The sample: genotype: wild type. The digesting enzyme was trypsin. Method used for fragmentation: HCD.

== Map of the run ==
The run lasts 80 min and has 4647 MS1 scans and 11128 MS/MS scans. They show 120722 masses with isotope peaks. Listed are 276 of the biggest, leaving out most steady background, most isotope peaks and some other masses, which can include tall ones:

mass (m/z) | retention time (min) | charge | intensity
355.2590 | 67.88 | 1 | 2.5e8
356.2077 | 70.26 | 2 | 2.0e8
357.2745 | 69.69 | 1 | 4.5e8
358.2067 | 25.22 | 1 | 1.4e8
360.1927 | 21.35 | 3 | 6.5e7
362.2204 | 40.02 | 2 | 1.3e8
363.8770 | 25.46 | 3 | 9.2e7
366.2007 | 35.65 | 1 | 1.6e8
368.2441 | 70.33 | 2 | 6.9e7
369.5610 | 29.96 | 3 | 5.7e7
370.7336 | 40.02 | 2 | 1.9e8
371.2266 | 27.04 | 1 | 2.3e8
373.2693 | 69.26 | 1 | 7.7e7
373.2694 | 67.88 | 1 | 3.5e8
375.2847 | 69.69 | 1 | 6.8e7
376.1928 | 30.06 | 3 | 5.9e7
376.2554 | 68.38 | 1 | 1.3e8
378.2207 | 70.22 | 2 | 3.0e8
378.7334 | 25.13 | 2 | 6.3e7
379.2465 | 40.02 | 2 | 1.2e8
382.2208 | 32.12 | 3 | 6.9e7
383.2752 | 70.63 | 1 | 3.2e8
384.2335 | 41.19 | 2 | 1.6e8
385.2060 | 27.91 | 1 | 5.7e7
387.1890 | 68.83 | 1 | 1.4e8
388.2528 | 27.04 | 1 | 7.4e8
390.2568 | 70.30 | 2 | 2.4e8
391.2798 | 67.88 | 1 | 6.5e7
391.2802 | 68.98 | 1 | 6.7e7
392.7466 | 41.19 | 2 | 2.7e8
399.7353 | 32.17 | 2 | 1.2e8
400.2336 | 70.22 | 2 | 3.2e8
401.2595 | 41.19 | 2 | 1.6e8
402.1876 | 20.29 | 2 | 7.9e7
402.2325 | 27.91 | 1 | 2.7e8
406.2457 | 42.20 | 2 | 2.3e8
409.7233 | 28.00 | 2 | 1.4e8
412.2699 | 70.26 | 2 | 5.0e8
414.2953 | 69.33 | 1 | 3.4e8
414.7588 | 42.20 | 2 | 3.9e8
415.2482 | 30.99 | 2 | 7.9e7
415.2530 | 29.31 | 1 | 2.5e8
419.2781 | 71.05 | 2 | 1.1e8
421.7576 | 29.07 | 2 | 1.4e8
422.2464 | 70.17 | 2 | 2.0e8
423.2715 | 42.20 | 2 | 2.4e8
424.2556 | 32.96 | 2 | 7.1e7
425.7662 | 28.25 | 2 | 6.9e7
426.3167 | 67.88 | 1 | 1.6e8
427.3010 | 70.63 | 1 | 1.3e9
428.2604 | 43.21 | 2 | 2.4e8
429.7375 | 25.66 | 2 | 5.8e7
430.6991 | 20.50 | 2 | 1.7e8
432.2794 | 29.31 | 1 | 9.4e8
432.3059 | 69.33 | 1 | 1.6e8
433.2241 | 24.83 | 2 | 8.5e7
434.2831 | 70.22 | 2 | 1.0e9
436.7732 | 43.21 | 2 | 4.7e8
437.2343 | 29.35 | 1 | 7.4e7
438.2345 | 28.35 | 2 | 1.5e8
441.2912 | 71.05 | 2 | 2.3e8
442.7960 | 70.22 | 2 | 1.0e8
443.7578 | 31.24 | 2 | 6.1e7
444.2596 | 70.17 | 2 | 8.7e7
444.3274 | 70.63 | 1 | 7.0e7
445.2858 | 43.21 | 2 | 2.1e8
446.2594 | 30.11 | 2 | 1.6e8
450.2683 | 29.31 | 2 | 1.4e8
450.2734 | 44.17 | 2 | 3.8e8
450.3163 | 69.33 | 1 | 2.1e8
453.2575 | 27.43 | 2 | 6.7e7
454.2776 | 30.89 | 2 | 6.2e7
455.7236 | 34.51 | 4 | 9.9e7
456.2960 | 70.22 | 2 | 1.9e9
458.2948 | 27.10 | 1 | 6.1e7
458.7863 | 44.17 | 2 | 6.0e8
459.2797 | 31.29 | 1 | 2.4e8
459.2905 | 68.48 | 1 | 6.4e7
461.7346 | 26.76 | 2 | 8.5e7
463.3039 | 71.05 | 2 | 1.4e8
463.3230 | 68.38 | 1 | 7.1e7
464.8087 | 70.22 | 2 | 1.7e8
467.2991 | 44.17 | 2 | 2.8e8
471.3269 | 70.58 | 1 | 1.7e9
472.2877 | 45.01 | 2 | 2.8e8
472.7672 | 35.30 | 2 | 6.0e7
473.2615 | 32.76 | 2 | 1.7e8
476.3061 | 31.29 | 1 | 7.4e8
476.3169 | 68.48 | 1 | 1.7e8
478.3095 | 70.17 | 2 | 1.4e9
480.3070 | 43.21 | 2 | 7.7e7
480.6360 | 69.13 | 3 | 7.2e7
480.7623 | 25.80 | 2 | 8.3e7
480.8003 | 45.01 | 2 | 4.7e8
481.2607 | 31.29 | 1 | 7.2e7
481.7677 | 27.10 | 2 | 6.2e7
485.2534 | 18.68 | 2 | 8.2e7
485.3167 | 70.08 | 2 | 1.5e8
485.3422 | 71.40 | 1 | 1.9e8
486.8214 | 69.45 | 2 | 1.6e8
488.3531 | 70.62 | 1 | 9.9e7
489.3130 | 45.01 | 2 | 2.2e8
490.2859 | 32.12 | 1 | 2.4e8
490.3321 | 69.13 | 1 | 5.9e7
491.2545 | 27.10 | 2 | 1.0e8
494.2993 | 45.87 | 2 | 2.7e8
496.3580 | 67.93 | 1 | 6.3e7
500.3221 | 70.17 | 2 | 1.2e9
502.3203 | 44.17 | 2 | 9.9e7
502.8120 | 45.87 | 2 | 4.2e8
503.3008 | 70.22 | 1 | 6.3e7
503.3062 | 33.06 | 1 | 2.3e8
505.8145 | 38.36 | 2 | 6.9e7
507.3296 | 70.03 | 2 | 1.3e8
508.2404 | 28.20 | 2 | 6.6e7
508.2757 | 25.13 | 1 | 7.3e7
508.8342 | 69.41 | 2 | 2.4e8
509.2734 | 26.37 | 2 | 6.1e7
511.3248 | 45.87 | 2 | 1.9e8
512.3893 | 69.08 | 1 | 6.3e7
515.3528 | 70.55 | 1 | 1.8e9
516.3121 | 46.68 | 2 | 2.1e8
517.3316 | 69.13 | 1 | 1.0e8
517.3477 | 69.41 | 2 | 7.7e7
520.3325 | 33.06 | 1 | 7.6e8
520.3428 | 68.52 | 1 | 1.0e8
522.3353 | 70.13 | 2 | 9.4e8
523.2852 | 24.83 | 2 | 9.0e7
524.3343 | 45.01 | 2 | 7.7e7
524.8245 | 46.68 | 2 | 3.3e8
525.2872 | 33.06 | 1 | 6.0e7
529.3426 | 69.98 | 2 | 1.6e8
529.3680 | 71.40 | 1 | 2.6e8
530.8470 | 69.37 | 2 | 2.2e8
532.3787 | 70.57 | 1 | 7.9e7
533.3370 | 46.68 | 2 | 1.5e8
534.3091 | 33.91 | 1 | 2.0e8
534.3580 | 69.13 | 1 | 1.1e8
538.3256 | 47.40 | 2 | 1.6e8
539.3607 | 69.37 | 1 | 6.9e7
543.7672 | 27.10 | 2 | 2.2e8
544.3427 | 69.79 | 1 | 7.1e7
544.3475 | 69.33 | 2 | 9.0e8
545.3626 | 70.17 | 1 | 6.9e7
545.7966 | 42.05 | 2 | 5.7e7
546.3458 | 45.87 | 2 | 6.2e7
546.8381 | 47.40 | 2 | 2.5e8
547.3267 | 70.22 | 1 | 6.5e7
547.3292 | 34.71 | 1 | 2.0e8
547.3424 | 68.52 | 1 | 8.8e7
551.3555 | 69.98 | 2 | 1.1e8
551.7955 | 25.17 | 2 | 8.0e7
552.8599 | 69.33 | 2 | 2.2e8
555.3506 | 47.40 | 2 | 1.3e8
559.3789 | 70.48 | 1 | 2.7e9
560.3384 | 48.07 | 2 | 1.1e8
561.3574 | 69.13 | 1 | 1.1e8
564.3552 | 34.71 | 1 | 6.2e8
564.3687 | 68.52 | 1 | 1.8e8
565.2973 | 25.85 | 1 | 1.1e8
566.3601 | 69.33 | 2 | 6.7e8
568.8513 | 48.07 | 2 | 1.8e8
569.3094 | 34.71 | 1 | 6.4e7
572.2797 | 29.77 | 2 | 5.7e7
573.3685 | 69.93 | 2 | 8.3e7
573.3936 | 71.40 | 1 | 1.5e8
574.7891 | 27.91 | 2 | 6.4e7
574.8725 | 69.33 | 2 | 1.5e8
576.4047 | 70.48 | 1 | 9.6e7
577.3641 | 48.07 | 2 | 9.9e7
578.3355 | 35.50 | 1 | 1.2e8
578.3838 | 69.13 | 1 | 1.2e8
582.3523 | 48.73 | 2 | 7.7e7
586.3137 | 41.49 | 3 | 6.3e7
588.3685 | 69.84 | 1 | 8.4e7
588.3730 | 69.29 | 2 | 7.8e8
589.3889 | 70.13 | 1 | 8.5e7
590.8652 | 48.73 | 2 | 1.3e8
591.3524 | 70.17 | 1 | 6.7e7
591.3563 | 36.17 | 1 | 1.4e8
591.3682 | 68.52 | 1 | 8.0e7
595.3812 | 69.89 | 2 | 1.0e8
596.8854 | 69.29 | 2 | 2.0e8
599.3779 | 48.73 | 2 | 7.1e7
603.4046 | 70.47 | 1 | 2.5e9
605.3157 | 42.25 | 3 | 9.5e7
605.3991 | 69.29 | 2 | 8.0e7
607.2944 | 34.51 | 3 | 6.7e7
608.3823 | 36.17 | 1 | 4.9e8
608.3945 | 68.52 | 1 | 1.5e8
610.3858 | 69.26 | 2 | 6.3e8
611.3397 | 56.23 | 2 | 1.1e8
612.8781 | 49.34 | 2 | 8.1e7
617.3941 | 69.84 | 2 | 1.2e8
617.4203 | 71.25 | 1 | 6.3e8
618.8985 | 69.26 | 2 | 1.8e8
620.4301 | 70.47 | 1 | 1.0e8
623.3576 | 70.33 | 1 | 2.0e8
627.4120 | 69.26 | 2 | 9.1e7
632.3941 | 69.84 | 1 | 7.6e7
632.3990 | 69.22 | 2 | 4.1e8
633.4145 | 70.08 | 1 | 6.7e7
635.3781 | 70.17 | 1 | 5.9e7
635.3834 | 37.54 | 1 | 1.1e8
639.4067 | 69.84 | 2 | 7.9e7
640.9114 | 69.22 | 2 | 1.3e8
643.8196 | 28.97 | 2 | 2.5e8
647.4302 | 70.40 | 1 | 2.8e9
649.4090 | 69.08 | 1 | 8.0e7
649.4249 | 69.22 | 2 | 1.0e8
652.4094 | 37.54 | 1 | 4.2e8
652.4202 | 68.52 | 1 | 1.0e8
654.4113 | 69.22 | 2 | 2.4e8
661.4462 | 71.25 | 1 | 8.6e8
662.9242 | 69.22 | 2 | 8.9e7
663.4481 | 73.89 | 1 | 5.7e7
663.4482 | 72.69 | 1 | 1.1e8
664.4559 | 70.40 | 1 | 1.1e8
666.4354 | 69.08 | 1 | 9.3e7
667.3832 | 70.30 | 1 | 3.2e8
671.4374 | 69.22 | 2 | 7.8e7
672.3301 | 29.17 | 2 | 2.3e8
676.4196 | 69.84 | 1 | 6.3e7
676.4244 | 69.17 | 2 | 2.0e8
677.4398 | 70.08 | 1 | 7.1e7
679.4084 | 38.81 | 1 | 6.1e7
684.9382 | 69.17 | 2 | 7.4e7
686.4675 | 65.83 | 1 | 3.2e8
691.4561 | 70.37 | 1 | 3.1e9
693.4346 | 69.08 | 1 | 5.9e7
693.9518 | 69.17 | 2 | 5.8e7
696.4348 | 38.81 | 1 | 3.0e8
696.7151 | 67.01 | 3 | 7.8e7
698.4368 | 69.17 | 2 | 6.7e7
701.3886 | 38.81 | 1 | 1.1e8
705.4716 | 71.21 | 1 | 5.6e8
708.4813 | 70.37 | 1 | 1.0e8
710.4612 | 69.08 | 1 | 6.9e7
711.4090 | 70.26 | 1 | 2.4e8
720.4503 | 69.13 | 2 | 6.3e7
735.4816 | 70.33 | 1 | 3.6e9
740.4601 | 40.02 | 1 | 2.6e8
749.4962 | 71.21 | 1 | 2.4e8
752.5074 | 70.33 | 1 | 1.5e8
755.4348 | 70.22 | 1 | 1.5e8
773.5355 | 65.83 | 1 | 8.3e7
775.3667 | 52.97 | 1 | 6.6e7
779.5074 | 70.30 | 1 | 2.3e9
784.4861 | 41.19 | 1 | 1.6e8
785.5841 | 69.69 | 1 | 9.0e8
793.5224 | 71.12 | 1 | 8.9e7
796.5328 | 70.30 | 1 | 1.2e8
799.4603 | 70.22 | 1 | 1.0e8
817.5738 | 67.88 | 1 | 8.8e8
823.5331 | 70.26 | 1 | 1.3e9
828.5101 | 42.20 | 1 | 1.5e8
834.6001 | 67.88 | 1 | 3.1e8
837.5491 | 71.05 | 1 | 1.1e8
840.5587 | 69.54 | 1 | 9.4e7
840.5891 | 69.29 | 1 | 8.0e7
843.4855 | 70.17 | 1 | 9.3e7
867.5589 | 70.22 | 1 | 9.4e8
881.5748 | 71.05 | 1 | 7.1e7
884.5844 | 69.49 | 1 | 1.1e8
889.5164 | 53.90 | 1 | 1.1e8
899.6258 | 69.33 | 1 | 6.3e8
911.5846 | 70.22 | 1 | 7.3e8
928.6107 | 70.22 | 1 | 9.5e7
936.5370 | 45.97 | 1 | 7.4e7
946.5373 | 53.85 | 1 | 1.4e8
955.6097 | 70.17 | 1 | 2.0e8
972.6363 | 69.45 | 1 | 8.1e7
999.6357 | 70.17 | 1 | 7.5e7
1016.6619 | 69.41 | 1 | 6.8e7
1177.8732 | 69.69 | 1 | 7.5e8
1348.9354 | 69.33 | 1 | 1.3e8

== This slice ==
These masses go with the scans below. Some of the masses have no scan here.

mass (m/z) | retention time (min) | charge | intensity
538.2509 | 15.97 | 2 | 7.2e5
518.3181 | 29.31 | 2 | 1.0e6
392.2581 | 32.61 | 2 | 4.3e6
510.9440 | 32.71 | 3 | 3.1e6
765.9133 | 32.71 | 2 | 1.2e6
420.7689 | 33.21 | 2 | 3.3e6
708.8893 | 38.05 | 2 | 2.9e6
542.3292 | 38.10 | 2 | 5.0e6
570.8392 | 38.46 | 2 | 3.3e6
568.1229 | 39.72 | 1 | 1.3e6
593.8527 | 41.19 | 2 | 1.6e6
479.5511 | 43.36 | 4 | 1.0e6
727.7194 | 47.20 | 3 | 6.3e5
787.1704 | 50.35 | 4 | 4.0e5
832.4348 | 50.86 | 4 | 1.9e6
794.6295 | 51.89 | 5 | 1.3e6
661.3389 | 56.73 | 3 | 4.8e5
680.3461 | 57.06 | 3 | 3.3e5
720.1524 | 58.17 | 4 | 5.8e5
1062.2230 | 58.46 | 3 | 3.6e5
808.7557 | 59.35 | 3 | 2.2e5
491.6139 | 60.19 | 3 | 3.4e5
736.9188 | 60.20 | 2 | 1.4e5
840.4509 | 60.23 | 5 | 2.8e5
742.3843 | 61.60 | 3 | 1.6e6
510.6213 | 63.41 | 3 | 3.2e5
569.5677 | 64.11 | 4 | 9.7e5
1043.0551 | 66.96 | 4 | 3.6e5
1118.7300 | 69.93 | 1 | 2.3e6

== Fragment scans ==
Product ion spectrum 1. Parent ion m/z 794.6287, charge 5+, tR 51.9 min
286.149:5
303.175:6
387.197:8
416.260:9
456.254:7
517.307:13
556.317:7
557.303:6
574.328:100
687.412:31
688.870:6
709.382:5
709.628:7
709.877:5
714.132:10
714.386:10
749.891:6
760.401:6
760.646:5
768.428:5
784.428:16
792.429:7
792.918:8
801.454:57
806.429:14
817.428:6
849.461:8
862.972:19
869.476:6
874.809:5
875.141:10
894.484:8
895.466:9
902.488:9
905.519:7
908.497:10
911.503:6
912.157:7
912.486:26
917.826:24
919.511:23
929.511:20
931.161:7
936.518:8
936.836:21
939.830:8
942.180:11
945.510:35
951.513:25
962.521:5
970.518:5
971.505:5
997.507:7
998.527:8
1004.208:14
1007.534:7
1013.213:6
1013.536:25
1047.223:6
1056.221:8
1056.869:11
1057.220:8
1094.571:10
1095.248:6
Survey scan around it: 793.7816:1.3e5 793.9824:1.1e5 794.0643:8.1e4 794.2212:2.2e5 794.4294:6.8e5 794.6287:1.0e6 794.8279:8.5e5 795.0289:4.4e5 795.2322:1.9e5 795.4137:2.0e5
Fragment annotation: 303.18 y2; 416.26 y3; 517.31 y4; 574.33 y5; 687.41 y6; 801.45 y7; 929.51 y8; 387.20 b3; 749.89 b14^2; 806.43 b15^2; 862.97 b16^2; 919.51 b17^2; 874.81 b24^3; 917.83 b25^3; 951.51 b26^3; 1013.54 b27^3; 1056.22 b28^3; 286.15 y2-NH3; 556.32 y5-H2O; 557.30 y5-NH3; 784.43 y7-NH3; 911.50 y8-H2O; 912.49 y8-NH3; 456.25 y8-H2O^2; 875.14 b24^3 M+1
Candidate: ETRPGSGQPVRFSVLLLHGIRFSSETWQNLGTLQR as its M+2 isotope (very likely)

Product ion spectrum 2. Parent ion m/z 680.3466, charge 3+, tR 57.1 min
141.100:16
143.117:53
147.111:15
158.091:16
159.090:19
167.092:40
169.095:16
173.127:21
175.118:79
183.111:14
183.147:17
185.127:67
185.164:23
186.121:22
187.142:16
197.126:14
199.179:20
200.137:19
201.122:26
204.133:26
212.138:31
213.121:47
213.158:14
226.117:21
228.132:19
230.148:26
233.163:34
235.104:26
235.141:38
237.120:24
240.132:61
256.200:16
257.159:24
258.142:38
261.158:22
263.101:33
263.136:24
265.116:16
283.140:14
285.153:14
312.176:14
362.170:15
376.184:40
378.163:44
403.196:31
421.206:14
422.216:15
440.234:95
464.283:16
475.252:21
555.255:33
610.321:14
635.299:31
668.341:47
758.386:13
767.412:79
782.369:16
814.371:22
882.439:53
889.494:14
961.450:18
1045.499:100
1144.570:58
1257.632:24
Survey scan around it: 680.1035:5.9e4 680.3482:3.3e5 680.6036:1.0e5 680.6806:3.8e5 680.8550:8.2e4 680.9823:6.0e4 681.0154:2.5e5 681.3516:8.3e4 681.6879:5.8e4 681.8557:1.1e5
Fragment annotation: 175.12 y1; 312.18 y2; 440.23 y3; 555.26 y4; 668.34 y5; 767.41 y6; 882.44 y7; 1045.50 y8; 1144.57 y9; 258.14 b2; 421.21 b3; 635.30 b5; 782.37 b6; 158.09 y1-NH3; 240.13 b2-H2O; 403.20 b3-H2O; 230.15 a2; 185.16 int. LV-CO; 213.16 int. LV; 233.16 int. FL-CO; 235.10 int. DF-CO; 235.14 int. YV-CO; 237.12 int. TY-CO; 261.16 int. FL; 263.10 int. DF; 263.14 int. YV; 265.12 int. TY; 362.17 int. VDF; 376.18 int. DFL; 378.16 int. YVD; 475.25 int. VDFL
Candidate: [Carbamidomethyl]-VTYVDFLVYDVLDQHR (likely)

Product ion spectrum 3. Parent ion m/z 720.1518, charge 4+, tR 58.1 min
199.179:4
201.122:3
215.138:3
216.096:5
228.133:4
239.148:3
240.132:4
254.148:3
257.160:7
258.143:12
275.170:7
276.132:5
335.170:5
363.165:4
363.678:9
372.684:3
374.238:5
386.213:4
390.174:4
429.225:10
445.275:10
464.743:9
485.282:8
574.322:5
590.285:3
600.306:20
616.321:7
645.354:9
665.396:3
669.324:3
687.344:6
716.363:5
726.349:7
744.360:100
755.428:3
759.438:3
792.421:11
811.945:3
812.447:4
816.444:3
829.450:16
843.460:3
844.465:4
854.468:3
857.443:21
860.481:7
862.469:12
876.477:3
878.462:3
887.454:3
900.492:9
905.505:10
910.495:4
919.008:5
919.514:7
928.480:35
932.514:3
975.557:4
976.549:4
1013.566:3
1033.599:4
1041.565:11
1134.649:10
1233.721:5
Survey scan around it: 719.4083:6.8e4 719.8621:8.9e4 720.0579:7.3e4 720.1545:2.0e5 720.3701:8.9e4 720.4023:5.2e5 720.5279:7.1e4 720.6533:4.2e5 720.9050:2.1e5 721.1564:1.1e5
Fragment annotation: 275.17 y2; 374.24 y3; 445.28 y4; 574.32 y5; 645.35 y6; 792.42 y7; 905.51 y8; 1033.60 y9; 1134.65 y10; 1233.72 y11; 811.95 y14^2; 862.47 y15^2; 919.01 y16^2; 975.56 y17^2; 386.21 b3; 485.28 b4; 600.31 b5; 687.34 b6; 744.36 b7; 372.68 b7^2; 857.44 b8; 429.23 b8^2; 928.48 b9; 464.74 b9^2; 1041.57 b10; 257.16 y2-H2O; 258.14 y2-NH3; 910.50 y16-NH3^2; 669.32 b6-H2O; 335.17 b6-H2O^2; 726.35 b7-H2O; 363.68 b7-H2O^2; 716.36 a7; 829.45 a8; 900.49 a9; 1013.57 a10; 201.12 int. VT; 215.14 int. LT; 216.10 int. TN; 228.13 int. QV; 276.13 int. FQ; 363.17 int. TNF; 390.17 int. NFQ; 812.45 y14^2 M+1; 919.51 y16^2 M+1
Candidate: [Carbamidomethyl]-RTAVDSGIALLTNFQVTKLFAEAVQK (likely)

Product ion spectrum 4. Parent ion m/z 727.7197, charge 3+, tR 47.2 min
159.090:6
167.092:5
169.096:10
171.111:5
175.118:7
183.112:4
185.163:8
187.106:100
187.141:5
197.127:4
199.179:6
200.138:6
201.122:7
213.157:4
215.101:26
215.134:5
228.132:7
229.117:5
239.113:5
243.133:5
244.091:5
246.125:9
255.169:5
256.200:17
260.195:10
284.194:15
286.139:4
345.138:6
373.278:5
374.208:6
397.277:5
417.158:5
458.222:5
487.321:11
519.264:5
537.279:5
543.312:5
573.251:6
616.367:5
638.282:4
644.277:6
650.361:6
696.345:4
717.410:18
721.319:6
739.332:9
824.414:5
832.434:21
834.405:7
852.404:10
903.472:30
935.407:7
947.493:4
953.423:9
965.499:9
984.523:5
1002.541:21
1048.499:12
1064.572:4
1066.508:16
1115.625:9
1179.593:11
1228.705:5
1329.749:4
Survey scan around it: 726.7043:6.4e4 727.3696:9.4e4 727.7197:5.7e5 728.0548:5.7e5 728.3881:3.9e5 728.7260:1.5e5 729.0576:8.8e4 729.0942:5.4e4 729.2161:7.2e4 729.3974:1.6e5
Fragment annotation: 260.20 y2; 373.28 y3; 187.14 y3^2; 487.32 y4; 616.37 y5; 717.41 y6; 832.43 y7; 903.47 y8; 1002.54 y9; 1115.63 y10; 1228.71 y11; 1329.75 y12; 215.10 b2; 417.16 b4; 953.42 b9; 1066.51 b10; 1179.59 b11; 984.52 y9-H2O; 935.41 b9-H2O; 1048.50 b10-H2O; 187.11 a2; 171.11 int. LG; 185.16 int. IV-CO; 200.14 int. NL-CO; 201.12 int. DL-CO; 213.16 int. IV; 228.13 int. NL; 229.12 int. DL; 239.11 int. HT; 244.09 int. EN; 284.19 int. IVA; 286.14 int. DLG; 345.14 int. TEN; 397.28 int. LIVA; 458.22 int. TENL
Candidate: DVSDLGQHTLIVADTENLLK (near certain)

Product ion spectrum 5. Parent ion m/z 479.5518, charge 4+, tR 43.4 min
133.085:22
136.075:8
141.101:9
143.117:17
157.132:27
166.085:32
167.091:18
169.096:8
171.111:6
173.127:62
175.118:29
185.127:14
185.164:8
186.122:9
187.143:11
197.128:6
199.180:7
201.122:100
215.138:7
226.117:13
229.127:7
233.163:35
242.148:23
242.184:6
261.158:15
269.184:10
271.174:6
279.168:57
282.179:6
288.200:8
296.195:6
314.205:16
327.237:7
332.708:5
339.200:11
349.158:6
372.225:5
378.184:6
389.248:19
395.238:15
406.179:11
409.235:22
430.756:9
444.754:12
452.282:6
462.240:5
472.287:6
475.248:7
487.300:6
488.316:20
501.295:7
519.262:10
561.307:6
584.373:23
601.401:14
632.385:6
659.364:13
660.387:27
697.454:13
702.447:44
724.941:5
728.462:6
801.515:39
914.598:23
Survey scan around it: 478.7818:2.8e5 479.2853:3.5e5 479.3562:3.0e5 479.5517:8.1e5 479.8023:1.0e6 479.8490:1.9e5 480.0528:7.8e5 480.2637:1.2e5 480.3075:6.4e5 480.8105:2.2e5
Fragment annotation: 175.12 y1; 288.20 y2; 389.25 y3; 488.32 y4; 601.40 y5; 702.45 y6; 801.52 y7; 914.60 y8; 660.39 y12^2; 185.13 b2; 242.15 b3; 501.30 b10^2; 372.23 b11^3; 271.17 y2-NH3; 186.12 y3-H2O^2; 584.37 y5-NH3; 157.13 a2; 296.20 int. LVT-H2O; 314.21 int. LVT; 406.18 int. PGGH[Carbamidomethyl]; 519.26 int. PGGH[Carbamidomethyl]L
Candidate: LAGLLKPGGH[Carbamidomethyl]LVTLVTLR (likely)

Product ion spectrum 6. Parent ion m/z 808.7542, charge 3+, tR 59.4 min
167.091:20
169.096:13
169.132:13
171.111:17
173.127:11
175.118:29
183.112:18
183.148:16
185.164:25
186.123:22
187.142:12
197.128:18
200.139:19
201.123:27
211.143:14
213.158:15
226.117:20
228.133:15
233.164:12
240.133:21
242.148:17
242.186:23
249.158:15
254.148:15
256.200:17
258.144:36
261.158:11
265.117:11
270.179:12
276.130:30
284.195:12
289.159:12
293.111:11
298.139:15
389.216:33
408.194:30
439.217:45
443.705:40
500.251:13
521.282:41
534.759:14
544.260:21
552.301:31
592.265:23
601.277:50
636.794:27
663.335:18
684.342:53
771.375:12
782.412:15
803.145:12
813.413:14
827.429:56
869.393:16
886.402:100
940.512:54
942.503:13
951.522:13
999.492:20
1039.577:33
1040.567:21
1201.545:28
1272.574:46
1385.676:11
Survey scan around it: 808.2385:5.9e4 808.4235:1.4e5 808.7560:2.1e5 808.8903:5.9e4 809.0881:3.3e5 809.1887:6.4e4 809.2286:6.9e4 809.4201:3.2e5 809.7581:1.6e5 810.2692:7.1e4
Fragment annotation: 439.22 y3; 552.30 y4; 827.43 y6; 940.51 y7; 1039.58 y8; 408.19 b3; 521.28 b4; 684.34 b5; 771.38 b6; 886.40 b7; 443.71 b7^2; 999.49 b8; 500.25 b8^2; 1201.55 b10; 601.28 b10^2; 1272.57 b11; 636.79 b11^2; 1385.68 b12; 258.14 y2-H2O; 663.34 y5-NH3; 534.76 b9-H2O^2; 592.27 b10-H2O^2; 173.13 int. LS-CO; 183.11 int. LS-H2O; 185.16 int. LV-CO; 201.12 int. LS; 213.16 int. LV; 233.16 int. IF-CO; 242.15 int. QL; 261.16 int. IF; 265.12 int. YE-CO; 284.20 int. ALV; 293.11 int. YE; 389.22 int. IFQ
Candidate: [Carbamidomethyl]-VNHLYSDLSDALVIFQLYEK (toss-up) / VNH[Carbamidomethyl]LYSDLSDALVIFQLYEK (long shot)

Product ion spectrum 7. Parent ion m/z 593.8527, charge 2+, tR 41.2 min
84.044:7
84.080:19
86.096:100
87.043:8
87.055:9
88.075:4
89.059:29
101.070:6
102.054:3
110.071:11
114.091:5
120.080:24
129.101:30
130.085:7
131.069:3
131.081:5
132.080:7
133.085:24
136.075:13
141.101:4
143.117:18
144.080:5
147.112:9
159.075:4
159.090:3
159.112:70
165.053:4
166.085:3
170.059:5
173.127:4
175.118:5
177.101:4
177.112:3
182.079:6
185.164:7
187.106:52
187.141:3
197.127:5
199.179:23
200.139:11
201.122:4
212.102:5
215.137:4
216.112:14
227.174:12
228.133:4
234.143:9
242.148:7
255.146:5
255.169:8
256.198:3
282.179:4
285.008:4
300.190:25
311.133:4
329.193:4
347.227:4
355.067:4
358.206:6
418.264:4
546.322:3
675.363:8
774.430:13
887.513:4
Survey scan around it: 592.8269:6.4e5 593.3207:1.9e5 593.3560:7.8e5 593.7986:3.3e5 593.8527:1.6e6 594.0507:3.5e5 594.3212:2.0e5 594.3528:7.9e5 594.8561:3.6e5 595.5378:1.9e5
Fragment annotation: 147.11 y1; 234.14 y2; 347.23 y3; 418.26 y4; 546.32 y5; 675.36 y6; 774.43 y7; 887.51 y8; 187.11 b2; 300.19 b3; 129.10 y1-H2O; 130.09 y1-NH3; 282.18 b3-H2O; 159.11 a2; 173.13 int. LS-CO; 199.18 int. LL-CO; 201.12 int. LS; 227.17 int. LL; 84.04 Imm-E-H2O; 84.08 Imm-K-NH3; 86.10 Imm-L/I; 101.07 Imm-Q; 102.05 Imm-E
Candidate: SVLLVEQALSK (near certain)

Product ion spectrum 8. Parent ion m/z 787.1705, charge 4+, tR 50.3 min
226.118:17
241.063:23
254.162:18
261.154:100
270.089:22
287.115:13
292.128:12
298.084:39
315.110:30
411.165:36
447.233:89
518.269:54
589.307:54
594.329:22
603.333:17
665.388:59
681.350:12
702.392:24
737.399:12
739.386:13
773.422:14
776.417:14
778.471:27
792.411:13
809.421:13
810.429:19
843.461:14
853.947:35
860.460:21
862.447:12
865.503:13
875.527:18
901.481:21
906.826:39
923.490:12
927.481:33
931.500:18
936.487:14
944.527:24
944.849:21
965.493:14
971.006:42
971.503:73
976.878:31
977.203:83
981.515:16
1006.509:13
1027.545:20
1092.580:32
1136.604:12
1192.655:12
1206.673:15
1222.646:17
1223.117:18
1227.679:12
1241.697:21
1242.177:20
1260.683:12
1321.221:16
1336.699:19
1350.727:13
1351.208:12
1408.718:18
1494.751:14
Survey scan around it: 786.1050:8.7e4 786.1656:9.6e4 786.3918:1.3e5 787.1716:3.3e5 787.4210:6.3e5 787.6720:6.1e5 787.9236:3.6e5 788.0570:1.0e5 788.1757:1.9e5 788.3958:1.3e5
Fragment annotation: 261.15 y3; 447.23 y4; 518.27 y5; 589.31 y6; 702.39 y7; 773.42 y8; 860.46 y9; 931.50 y10; 810.43 y16^2; 853.95 y17^2; 927.48 y18^2; 971.01 y19^2; 1027.55 y20^2; 906.83 y25^3; 944.53 y26^3; 976.88 y27^3; 315.11 b2; 681.35 b5; 1092.58 b8; 603.33 b9^2; 1222.65 b21^2; 981.52 b26^3; 1350.73 y25-H2O^2; 1351.21 y25-NH3^2; 594.33 b9-H2O^2; 287.12 a2; 254.16 int. PR; 665.39 int. PRPWK; 778.47 int. PRPWKL; 971.50 y19^2 M+1
Candidate: [Carbamidomethyl]-C[Carbamidomethyl]PLPRPWKLSFSYGRALQASALAAWGGK (likely)

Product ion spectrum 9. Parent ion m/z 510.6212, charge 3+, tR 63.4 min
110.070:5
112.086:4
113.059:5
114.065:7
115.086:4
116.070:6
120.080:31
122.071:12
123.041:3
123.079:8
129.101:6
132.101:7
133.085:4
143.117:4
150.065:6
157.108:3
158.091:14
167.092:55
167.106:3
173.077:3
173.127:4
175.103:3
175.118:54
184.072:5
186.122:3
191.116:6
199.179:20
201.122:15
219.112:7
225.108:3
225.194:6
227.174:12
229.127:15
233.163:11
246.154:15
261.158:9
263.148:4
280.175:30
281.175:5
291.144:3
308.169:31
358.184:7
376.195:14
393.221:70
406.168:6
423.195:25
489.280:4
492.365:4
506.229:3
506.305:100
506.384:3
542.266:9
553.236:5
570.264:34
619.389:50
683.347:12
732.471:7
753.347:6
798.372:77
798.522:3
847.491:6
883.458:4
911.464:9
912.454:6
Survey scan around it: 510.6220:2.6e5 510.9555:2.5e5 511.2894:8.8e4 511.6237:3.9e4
Fragment annotation: 175.12 y1; 246.15 y2; 393.22 y3; 506.31 y4; 619.39 y5; 732.47 y6; 847.49 y7; 308.17 b2; 423.20 b3; 570.26 b4; 683.35 b5; 798.37 b6; 911.46 b7; 157.11 y1-H2O; 158.09 y1-NH3; 229.13 y2-NH3; 376.20 y3-NH3; 489.28 y4-NH3; 167.09 a1; 280.18 a2; 542.27 a4; 883.46 a7; 191.12 int. FA-CO; 199.18 int. IL-CO; 219.11 int. FA; 227.17 int. IL; 233.16 int. FL-CO; 261.16 int. FL; 110.07 Imm-H; 112.09 Imm-R-NH3; 120.08 Imm-F
Candidate: [Carbamidomethyl]-HLDFLDILLFAR (toss-up) / H[Carbamidomethyl]LDFLDILLFAR (long shot)

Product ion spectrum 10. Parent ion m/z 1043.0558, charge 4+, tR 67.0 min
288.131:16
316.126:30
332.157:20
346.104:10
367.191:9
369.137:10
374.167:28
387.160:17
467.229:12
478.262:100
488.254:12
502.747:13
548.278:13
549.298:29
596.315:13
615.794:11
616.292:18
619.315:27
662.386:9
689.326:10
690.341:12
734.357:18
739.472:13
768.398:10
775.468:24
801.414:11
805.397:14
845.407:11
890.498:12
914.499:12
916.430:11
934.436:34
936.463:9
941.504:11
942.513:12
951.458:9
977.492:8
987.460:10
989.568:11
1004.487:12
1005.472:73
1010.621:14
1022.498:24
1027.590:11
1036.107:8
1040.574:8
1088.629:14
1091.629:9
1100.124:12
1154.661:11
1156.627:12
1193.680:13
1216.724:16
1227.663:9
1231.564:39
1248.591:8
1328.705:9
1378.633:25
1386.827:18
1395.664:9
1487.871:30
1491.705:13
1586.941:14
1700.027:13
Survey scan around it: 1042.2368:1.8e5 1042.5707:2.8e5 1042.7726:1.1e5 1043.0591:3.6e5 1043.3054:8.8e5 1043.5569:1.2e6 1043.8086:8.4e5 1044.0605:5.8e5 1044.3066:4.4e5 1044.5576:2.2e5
Fragment annotation: nothing assigned
Candidate: unassigned

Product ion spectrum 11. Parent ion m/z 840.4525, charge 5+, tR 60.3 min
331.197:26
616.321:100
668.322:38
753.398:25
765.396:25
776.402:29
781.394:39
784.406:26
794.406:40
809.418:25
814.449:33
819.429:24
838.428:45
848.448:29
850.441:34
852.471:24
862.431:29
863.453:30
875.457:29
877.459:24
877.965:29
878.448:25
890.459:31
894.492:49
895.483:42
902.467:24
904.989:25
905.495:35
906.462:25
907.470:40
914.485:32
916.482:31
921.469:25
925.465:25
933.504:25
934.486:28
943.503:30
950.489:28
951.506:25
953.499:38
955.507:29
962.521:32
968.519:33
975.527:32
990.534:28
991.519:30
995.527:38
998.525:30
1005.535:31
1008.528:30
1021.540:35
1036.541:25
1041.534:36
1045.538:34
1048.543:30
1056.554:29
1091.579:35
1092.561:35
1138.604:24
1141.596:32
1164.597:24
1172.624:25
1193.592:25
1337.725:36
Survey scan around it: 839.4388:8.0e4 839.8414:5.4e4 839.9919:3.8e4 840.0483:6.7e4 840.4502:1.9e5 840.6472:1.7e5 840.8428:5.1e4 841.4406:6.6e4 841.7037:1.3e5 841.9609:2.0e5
Fragment annotation: nothing assigned
Candidate: unassigned

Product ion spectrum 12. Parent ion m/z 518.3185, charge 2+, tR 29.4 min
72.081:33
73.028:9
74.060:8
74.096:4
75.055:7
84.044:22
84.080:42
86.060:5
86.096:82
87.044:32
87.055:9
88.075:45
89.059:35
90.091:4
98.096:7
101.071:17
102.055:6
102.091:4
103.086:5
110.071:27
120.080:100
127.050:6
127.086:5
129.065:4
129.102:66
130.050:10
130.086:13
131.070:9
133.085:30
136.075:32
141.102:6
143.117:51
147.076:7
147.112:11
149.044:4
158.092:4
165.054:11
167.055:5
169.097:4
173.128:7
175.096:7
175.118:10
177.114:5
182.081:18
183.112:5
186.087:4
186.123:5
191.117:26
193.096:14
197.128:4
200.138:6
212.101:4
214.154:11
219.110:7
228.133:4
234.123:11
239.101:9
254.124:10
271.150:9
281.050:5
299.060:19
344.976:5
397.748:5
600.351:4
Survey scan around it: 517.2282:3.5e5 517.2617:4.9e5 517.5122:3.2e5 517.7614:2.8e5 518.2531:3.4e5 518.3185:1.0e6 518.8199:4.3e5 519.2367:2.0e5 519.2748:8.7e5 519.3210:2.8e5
Fragment annotation: nothing assigned
Candidate: no reliable match

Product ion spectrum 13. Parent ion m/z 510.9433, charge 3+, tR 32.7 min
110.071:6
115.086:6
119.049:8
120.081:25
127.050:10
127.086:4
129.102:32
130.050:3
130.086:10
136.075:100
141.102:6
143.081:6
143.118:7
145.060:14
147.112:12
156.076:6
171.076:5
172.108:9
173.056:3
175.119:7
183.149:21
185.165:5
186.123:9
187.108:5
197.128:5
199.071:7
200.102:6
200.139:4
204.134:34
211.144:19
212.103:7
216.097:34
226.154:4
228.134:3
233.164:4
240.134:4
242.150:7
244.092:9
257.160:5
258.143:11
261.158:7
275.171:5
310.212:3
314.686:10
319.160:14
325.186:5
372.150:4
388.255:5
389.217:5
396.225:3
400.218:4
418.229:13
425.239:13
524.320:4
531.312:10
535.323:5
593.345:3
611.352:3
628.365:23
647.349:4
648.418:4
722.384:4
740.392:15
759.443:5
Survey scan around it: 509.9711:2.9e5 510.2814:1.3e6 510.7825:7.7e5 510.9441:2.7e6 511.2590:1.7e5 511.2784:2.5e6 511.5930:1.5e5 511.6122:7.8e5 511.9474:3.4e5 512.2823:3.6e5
Fragment annotation: 147.11 y1; 204.13 y2; 319.16 y3; 418.23 y4; 531.31 y5; 628.37 y6; 314.69 y6^2; 226.15 b2; 524.32 b5; 611.35 b6; 740.39 b7; 129.10 y1-H2O; 130.09 y1-NH3; 186.12 y2-H2O; 187.11 y2-NH3; 400.22 y4-H2O; 593.35 b6-H2O; 722.38 b7-H2O; 145.06 int. DG-CO; 173.06 int. DG; 183.15 int. PL-CO; 200.14 int. NL-CO; 211.14 int. PL; 212.10 int. PN; 228.13 int. NL; 310.21 int. PLV; 325.19 int. PNL; 396.23 int. PNLA; 425.24 int. PLVD; 136.08 Imm-Y
Candidate: KPNLASEYPLVDGK (near certain)

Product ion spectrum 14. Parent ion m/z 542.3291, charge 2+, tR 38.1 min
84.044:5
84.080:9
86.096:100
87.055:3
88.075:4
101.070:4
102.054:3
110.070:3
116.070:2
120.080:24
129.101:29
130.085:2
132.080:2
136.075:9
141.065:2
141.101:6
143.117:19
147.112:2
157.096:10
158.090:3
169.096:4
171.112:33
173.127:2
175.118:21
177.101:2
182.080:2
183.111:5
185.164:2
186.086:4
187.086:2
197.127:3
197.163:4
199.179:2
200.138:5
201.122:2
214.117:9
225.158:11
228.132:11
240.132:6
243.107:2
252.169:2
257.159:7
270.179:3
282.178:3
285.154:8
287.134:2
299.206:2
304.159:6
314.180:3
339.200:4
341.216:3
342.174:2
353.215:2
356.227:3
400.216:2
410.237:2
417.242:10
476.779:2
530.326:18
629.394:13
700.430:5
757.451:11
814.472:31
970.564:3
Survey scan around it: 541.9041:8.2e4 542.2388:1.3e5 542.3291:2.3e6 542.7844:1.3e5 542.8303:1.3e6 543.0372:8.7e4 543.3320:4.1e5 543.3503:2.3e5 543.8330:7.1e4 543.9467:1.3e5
Fragment annotation: 175.12 y1; 304.16 y2; 417.24 y3; 530.33 y4; 629.39 y5; 700.43 y6; 757.45 y7; 814.47 y8; 970.56 y10; 171.11 b2; 270.18 b3; 158.09 y1-NH3; 287.13 y2-NH3; 400.22 y3-NH3; 476.78 y10-H2O^2; 252.17 b3-H2O; 143.12 a2; 129.10 int. GV-CO; 157.10 int. GV; 186.09 int. GGA; 214.12 int. GVG; 228.13 int. GAV; 285.15 int. VGGA; 341.22 int. GAVL; 84.04 Imm-E-H2O; 86.10 Imm-L/I; 102.05 Imm-E
Candidate: LGVGGAVLLER (near certain)

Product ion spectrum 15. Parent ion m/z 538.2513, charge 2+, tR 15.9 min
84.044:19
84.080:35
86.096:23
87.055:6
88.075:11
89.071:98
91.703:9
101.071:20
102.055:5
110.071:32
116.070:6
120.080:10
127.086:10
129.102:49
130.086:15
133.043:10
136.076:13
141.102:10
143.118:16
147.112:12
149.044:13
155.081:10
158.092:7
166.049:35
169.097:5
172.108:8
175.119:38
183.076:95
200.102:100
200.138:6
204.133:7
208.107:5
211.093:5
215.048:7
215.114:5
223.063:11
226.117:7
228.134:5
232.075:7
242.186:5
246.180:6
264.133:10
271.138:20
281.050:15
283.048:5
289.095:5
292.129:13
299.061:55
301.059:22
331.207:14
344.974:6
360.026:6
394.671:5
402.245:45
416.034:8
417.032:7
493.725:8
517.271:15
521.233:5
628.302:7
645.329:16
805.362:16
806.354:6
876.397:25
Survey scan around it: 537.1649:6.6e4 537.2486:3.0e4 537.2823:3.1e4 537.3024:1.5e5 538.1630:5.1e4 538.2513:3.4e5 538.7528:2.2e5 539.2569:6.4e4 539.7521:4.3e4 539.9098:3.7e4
Fragment annotation: 175.12 y1; 331.21 y3; 402.25 y4; 517.27 y5; 645.33 y6; 805.36 y7; 876.40 y8; 200.10 b2; 271.14 b3; 158.09 y1-NH3; 628.30 y6-NH3; 394.67 y7-NH3^2; 493.73 y9-H2O^2; 183.08 b2-NH3; 172.11 a2; 228.13 int. AGV; 84.04 Imm-Q-NH3; 101.07 Imm-Q; 133.04 Imm-C(cam)
Candidate: AQAC[Carbamidomethyl]QDAGVR (near certain)

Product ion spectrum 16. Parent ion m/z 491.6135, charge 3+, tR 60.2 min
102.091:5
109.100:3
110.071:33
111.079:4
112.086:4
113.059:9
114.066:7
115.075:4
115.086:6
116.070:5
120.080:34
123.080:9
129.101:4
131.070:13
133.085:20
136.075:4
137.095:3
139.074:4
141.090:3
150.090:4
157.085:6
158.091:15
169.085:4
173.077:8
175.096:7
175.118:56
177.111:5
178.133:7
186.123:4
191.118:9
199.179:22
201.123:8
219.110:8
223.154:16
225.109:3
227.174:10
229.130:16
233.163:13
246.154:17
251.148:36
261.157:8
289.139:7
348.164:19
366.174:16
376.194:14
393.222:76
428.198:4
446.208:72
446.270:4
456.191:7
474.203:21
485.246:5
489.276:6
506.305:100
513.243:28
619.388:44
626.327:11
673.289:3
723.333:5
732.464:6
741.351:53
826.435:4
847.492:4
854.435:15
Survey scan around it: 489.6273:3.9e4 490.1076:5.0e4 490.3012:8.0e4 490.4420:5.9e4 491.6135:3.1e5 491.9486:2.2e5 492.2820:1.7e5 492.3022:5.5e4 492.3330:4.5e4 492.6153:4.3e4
Fragment annotation: 175.12 y1; 246.15 y2; 393.22 y3; 506.31 y4; 619.39 y5; 732.46 y6; 847.49 y7; 251.15 b2; 366.17 b3; 513.24 b4; 626.33 b5; 741.35 b6; 854.44 b7; 158.09 y1-NH3; 229.13 y2-NH3; 376.19 y3-NH3; 489.28 y4-NH3; 348.16 b3-H2O; 223.15 a2; 485.25 a4; 826.44 a7; 191.12 int. FA-CO; 199.18 int. IL-CO; 219.11 int. FA; 227.17 int. IL; 233.16 int. FL-CO; 261.16 int. FL; 110.07 Imm-H; 112.09 Imm-R-NH3; 120.08 Imm-F
Candidate: HLDFLDILLFAR (near certain)

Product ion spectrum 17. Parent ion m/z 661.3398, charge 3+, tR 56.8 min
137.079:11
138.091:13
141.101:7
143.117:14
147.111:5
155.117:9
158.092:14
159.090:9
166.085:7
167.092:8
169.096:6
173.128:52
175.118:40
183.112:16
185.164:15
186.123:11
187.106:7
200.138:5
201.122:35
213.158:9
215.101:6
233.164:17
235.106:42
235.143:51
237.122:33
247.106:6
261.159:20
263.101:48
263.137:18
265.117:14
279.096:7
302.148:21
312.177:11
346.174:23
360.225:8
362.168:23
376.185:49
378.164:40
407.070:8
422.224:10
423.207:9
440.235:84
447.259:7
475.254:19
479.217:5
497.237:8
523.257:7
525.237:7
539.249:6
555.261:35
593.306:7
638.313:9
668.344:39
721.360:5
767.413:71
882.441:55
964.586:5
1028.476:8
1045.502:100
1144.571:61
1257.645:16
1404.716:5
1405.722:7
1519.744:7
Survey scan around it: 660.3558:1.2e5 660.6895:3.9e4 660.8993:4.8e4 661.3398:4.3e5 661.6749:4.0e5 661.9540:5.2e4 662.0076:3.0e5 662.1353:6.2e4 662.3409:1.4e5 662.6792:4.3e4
Fragment annotation: 175.12 y1; 312.18 y2; 440.24 y3; 555.26 y4; 668.34 y5; 767.41 y6; 882.44 y7; 1045.50 y8; 523.26 y8^2; 1144.57 y9; 1257.65 y10; 1404.72 y11; 1519.74 y12; 201.12 b2; 158.09 y1-NH3; 422.22 y3-H2O; 423.21 y3-NH3; 1028.48 y8-NH3; 183.11 b2-H2O; 346.17 b3-H2O; 173.13 a2; 185.16 int. LV-CO; 187.11 int. VD-CO; 213.16 int. LV; 215.10 int. VD; 233.16 int. FL-CO; 235.11 int. DF-CO; 235.14 int. YV-CO; 237.12 int. TY-CO; 247.11 int. TY-H2O; 261.16 int. FL; 263.10 int. DF; 263.14 int. YV; 265.12 int. TY; 279.10 int. YD; 360.23 int. FLV; 362.17 int. VDF; 376.19 int. DFL; 378.16 int. YVD; 475.25 int. VDFL; 1405.72 y11 M+1
Candidate: VTYVDFLVYDVLDQHR (near certain)

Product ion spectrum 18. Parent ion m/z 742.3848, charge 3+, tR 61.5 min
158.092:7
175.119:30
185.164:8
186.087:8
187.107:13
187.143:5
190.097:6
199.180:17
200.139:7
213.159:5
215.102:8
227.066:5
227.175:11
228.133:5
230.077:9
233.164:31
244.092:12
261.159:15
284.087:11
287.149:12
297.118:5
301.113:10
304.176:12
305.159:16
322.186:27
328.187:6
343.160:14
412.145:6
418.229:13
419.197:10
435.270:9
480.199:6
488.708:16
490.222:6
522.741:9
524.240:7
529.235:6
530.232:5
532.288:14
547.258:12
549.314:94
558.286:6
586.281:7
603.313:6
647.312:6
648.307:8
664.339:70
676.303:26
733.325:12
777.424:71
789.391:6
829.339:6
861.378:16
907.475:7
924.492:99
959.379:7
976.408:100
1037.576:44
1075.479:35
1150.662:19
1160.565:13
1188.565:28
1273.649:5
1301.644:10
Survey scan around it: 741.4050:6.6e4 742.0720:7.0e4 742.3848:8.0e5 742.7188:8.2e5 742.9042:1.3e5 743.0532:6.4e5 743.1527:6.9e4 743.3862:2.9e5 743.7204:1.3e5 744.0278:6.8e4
Fragment annotation: 175.12 y1; 322.19 y2; 435.27 y3; 549.31 y4; 664.34 y5; 777.42 y6; 924.49 y7; 1037.58 y8; 1150.66 y9; 304.18 b2; 547.26 b4; 676.30 b5; 733.33 b6; 861.38 b7; 976.41 b8; 488.71 b8^2; 1075.48 b9; 1188.57 b10; 1301.64 b11; 158.09 y1-NH3; 305.16 y2-NH3; 532.29 y4-NH3; 647.31 y5-NH3; 287.15 b2-NH3; 530.23 b4-NH3; 959.38 b8-NH3; 480.20 b8-NH3^2; 529.24 b9-H2O^2; 648.31 a5; 1160.57 a10; 1273.65 a11; 185.16 int. VL-CO; 186.09 int. GQ; 187.11 int. DV-CO; 199.18 int. LL-CO; 200.14 int. NI-CO; 213.16 int. VL; 215.10 int. DV; 227.18 int. LL; 228.13 int. NI; 230.08 int. DN; 233.16 int. LF-CO; 244.09 int. DQ; 261.16 int. LF; 301.11 int. GQD; 328.19 int. DVL; 343.16 int. QDV
Candidate: FRDQEGQDVLLFIDNIFR (near certain)

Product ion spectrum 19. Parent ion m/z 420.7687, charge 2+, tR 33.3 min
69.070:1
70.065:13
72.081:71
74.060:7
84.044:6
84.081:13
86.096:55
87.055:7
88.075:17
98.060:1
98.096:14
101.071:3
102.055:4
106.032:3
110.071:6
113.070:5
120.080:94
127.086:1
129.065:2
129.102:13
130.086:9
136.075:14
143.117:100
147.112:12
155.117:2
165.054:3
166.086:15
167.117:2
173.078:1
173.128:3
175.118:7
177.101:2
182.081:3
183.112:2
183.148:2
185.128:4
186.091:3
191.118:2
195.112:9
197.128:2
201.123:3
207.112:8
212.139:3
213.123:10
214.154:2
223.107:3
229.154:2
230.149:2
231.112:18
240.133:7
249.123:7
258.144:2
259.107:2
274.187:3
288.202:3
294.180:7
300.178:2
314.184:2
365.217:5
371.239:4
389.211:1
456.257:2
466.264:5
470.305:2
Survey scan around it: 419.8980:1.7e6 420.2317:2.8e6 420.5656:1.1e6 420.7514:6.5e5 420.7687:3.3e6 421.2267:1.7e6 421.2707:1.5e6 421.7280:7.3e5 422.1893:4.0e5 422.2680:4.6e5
Fragment annotation: nothing assigned
Candidate: no reliable match

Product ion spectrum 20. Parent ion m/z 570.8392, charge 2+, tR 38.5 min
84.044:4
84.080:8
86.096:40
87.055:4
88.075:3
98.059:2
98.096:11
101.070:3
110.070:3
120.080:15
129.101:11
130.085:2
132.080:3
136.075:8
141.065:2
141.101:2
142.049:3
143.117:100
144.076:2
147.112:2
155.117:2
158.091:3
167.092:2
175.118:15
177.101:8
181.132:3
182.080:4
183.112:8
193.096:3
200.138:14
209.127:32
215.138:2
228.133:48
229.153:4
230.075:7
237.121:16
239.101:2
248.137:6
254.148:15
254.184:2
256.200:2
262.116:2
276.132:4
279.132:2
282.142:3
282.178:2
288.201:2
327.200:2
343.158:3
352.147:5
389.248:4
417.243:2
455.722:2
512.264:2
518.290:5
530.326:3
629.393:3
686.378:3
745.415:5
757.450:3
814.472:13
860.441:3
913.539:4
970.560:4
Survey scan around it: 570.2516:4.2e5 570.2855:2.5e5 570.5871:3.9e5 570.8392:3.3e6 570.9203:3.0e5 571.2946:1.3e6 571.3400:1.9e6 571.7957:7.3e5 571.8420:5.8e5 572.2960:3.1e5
Against scan 14, the neutral mass is about 57.02 Da heavier. The peaks in common include that scan's y1, y3, y4, y5, y7, y8 and y10. Shifted by that mass: scan 14's b2 to 228.13, b3 to 327.20.
Fragment annotation: 175.12 y1; 417.24 y3; 530.33 y4; 629.39 y5; 757.45 y7; 814.47 y8; 913.54 y9; 970.56 y10; 228.13 b2; 327.20 b3; 158.09 y1-NH3; 143.12 a1; 200.14 a2; 84.04 Imm-E-H2O; 86.10 Imm-L/I
Candidate: [Carbamidomethyl]-LGVGGAVLLER (very likely)

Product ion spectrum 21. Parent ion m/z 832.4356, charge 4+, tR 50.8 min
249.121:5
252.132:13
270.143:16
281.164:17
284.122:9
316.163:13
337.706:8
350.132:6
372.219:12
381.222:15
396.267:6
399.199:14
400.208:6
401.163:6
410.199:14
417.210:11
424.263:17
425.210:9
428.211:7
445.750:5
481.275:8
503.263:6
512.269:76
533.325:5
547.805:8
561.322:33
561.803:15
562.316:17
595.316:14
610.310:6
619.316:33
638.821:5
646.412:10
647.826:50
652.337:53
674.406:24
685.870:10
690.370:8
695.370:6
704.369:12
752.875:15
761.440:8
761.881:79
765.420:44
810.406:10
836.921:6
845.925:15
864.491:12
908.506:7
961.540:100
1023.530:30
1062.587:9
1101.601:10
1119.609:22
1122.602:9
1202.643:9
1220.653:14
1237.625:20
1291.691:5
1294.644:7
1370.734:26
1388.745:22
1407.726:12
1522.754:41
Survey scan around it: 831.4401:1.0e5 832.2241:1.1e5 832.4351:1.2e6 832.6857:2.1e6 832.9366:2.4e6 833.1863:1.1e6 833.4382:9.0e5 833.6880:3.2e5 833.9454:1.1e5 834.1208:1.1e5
Fragment annotation: 425.21 y3; 595.32 y5; 652.34 y6; 765.42 y7; 864.49 y8; 961.54 y9; 481.28 y9^2; 1062.59 y10; 1119.61 y11; 1220.65 y12; 1291.69 y13; 1388.75 y14; 424.26 b3; 561.32 b4; 281.16 b4^2; 674.41 b5; 337.71 b5^2; 761.44 b6; 381.22 b6^2; 908.51 b7; 1023.53 b8; 512.27 b8^2; 1122.60 b9; 561.80 b9^2; 1237.63 b10; 619.32 b10^2; 1294.64 b11; 647.83 b11^2; 1407.73 b12; 704.37 b12^2; 1522.75 b13; 761.88 b13^2; 810.41 b14^2; 845.93 b15^2; 1101.60 y11-H2O; 1202.64 y12-H2O; 1370.73 y14-H2O; 685.87 y14-H2O^2; 372.22 b6-H2O^2; 445.75 b7-H2O^2; 503.26 b8-H2O^2; 610.31 b10-H2O^2; 638.82 b11-H2O^2; 752.88 b13-H2O^2; 836.92 b15-H2O^2; 396.27 a3; 533.33 a4; 646.41 a5; 249.12 int. FT; 252.13 int. TPA-H2O; 270.14 int. TPA; 284.12 int. DPA; 316.16 int. PAF; 350.13 int. SFD; 401.16 int. DGLD; 417.21 int. PAFT; 428.21 int. PATGT
Candidate: [Carbamidomethyl]-RPIHLSFDVDGLDPAFTPATGTPVLGGLSYR (likely)

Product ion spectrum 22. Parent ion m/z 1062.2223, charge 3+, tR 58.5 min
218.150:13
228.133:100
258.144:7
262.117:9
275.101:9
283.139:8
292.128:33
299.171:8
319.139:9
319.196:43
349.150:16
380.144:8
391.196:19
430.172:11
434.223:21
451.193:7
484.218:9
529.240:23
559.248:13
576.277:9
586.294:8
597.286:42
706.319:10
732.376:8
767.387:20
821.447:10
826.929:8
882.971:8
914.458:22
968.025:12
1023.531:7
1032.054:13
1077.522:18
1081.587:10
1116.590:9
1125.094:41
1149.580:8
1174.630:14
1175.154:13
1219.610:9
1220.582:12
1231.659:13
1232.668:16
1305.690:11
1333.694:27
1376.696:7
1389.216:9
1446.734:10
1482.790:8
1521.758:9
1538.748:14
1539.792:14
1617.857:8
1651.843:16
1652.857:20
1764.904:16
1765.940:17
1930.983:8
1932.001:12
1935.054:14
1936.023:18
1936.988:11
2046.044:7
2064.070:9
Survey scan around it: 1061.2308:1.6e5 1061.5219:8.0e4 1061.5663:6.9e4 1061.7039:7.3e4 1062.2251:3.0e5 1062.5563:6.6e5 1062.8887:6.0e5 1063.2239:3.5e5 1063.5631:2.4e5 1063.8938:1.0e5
Fragment annotation: 218.15 y2; 319.20 y3; 434.22 y4; 597.29 y5; 767.39 y7; 914.46 y8; 1077.52 y9; 1219.61 y11; 1538.75 y13; 1651.84 y14; 1764.90 y15; 882.97 y15^2; 1935.05 y17; 968.03 y17^2; 1032.05 y18^2; 1081.59 y19^2; 1125.09 y20^2; 1174.63 y21^2; 1231.66 y22^2; 1333.69 y24^2; 228.13 b2; 391.20 b3; 576.28 b5; 1521.76 y13-NH3; 2046.04 y18-NH3; 1023.53 y18-NH3^2; 1116.59 y20-NH3^2; 1389.22 y25-NH3^2; 559.25 b5-NH3; 706.32 b6-NH3; 262.12 int. FN; 292.13 int. YQ; 299.17 int. QGI; 319.14 int. GFN; 349.15 int. YQG; 380.14 int. YDT; 1652.86 y14 M+1
Candidate: [Carbamidomethyl]-GLYQGFNVSVQGIIIYRAAYFGIYDTAK (likely)

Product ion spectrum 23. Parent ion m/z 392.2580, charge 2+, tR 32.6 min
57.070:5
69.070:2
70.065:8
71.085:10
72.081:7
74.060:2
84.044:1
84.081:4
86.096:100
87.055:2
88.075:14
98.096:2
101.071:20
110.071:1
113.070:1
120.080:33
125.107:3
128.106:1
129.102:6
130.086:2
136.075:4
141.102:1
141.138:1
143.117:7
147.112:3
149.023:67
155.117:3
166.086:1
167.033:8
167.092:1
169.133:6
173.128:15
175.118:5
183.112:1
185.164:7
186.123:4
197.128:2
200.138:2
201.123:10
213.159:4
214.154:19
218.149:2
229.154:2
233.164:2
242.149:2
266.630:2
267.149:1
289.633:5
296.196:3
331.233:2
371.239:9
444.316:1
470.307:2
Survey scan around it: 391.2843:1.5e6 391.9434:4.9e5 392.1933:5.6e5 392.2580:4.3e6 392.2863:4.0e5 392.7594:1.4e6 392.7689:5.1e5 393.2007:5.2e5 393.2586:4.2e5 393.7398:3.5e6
Fragment annotation: 175.12 y1; 371.24 y3; 470.31 y4; 201.12 b2; 183.11 b2-H2O; 296.20 b3-H2O; 173.13 a2; 70.07 Imm-P; 72.08 Imm-V; 86.10 Imm-L/I
Candidate: LSIVPVR (very likely)

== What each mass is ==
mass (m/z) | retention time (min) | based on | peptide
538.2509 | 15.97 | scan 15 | AQAC[Carbamidomethyl]QDAGVR
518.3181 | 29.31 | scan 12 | not assigned
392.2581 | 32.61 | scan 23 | LSIVPVR
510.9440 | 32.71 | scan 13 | KPNLASEYPLVDGK
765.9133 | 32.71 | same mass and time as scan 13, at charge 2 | KPNLASEYPLVDGK
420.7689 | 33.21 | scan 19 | not assigned
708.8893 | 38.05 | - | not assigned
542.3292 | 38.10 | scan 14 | LGVGGAVLLER
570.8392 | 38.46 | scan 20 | [Carbamidomethyl]-LGVGGAVLLER
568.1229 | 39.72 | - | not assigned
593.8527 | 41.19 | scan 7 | SVLLVEQALSK
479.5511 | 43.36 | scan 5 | LAGLLKPGGH[Carbamidomethyl]LVTLVTLR (uncertain)
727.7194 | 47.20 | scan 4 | DVSDLGQHTLIVADTENLLK
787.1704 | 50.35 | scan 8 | [Carbamidomethyl]-C[Carbamidomethyl]PLPRPWKLSFSYGRALQASALAAWGGK (uncertain)
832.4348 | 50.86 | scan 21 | [Carbamidomethyl]-RPIHLSFDVDGLDPAFTPATGTPVLGGLSYR (uncertain)
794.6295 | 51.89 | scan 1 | ETRPGSGQPVRFSVLLLHGIRFSSETWQNLGTLQR as its M+2 isotope
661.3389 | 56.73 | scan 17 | VTYVDFLVYDVLDQHR
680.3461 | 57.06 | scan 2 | [Carbamidomethyl]-VTYVDFLVYDVLDQHR (uncertain)
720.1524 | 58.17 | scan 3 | [Carbamidomethyl]-RTAVDSGIALLTNFQVTKLFAEAVQK (uncertain)
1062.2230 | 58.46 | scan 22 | [Carbamidomethyl]-GLYQGFNVSVQGIIIYRAAYFGIYDTAK (uncertain)
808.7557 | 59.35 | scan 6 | [Carbamidomethyl]-VNHLYSDLSDALVIFQLYEK (only a guess)
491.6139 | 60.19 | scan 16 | HLDFLDILLFAR
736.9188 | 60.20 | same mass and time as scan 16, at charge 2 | HLDFLDILLFAR
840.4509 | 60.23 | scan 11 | not assigned
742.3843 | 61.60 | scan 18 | FRDQEGQDVLLFIDNIFR
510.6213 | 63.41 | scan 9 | [Carbamidomethyl]-HLDFLDILLFAR (uncertain)
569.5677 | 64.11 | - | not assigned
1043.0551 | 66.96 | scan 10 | not assigned
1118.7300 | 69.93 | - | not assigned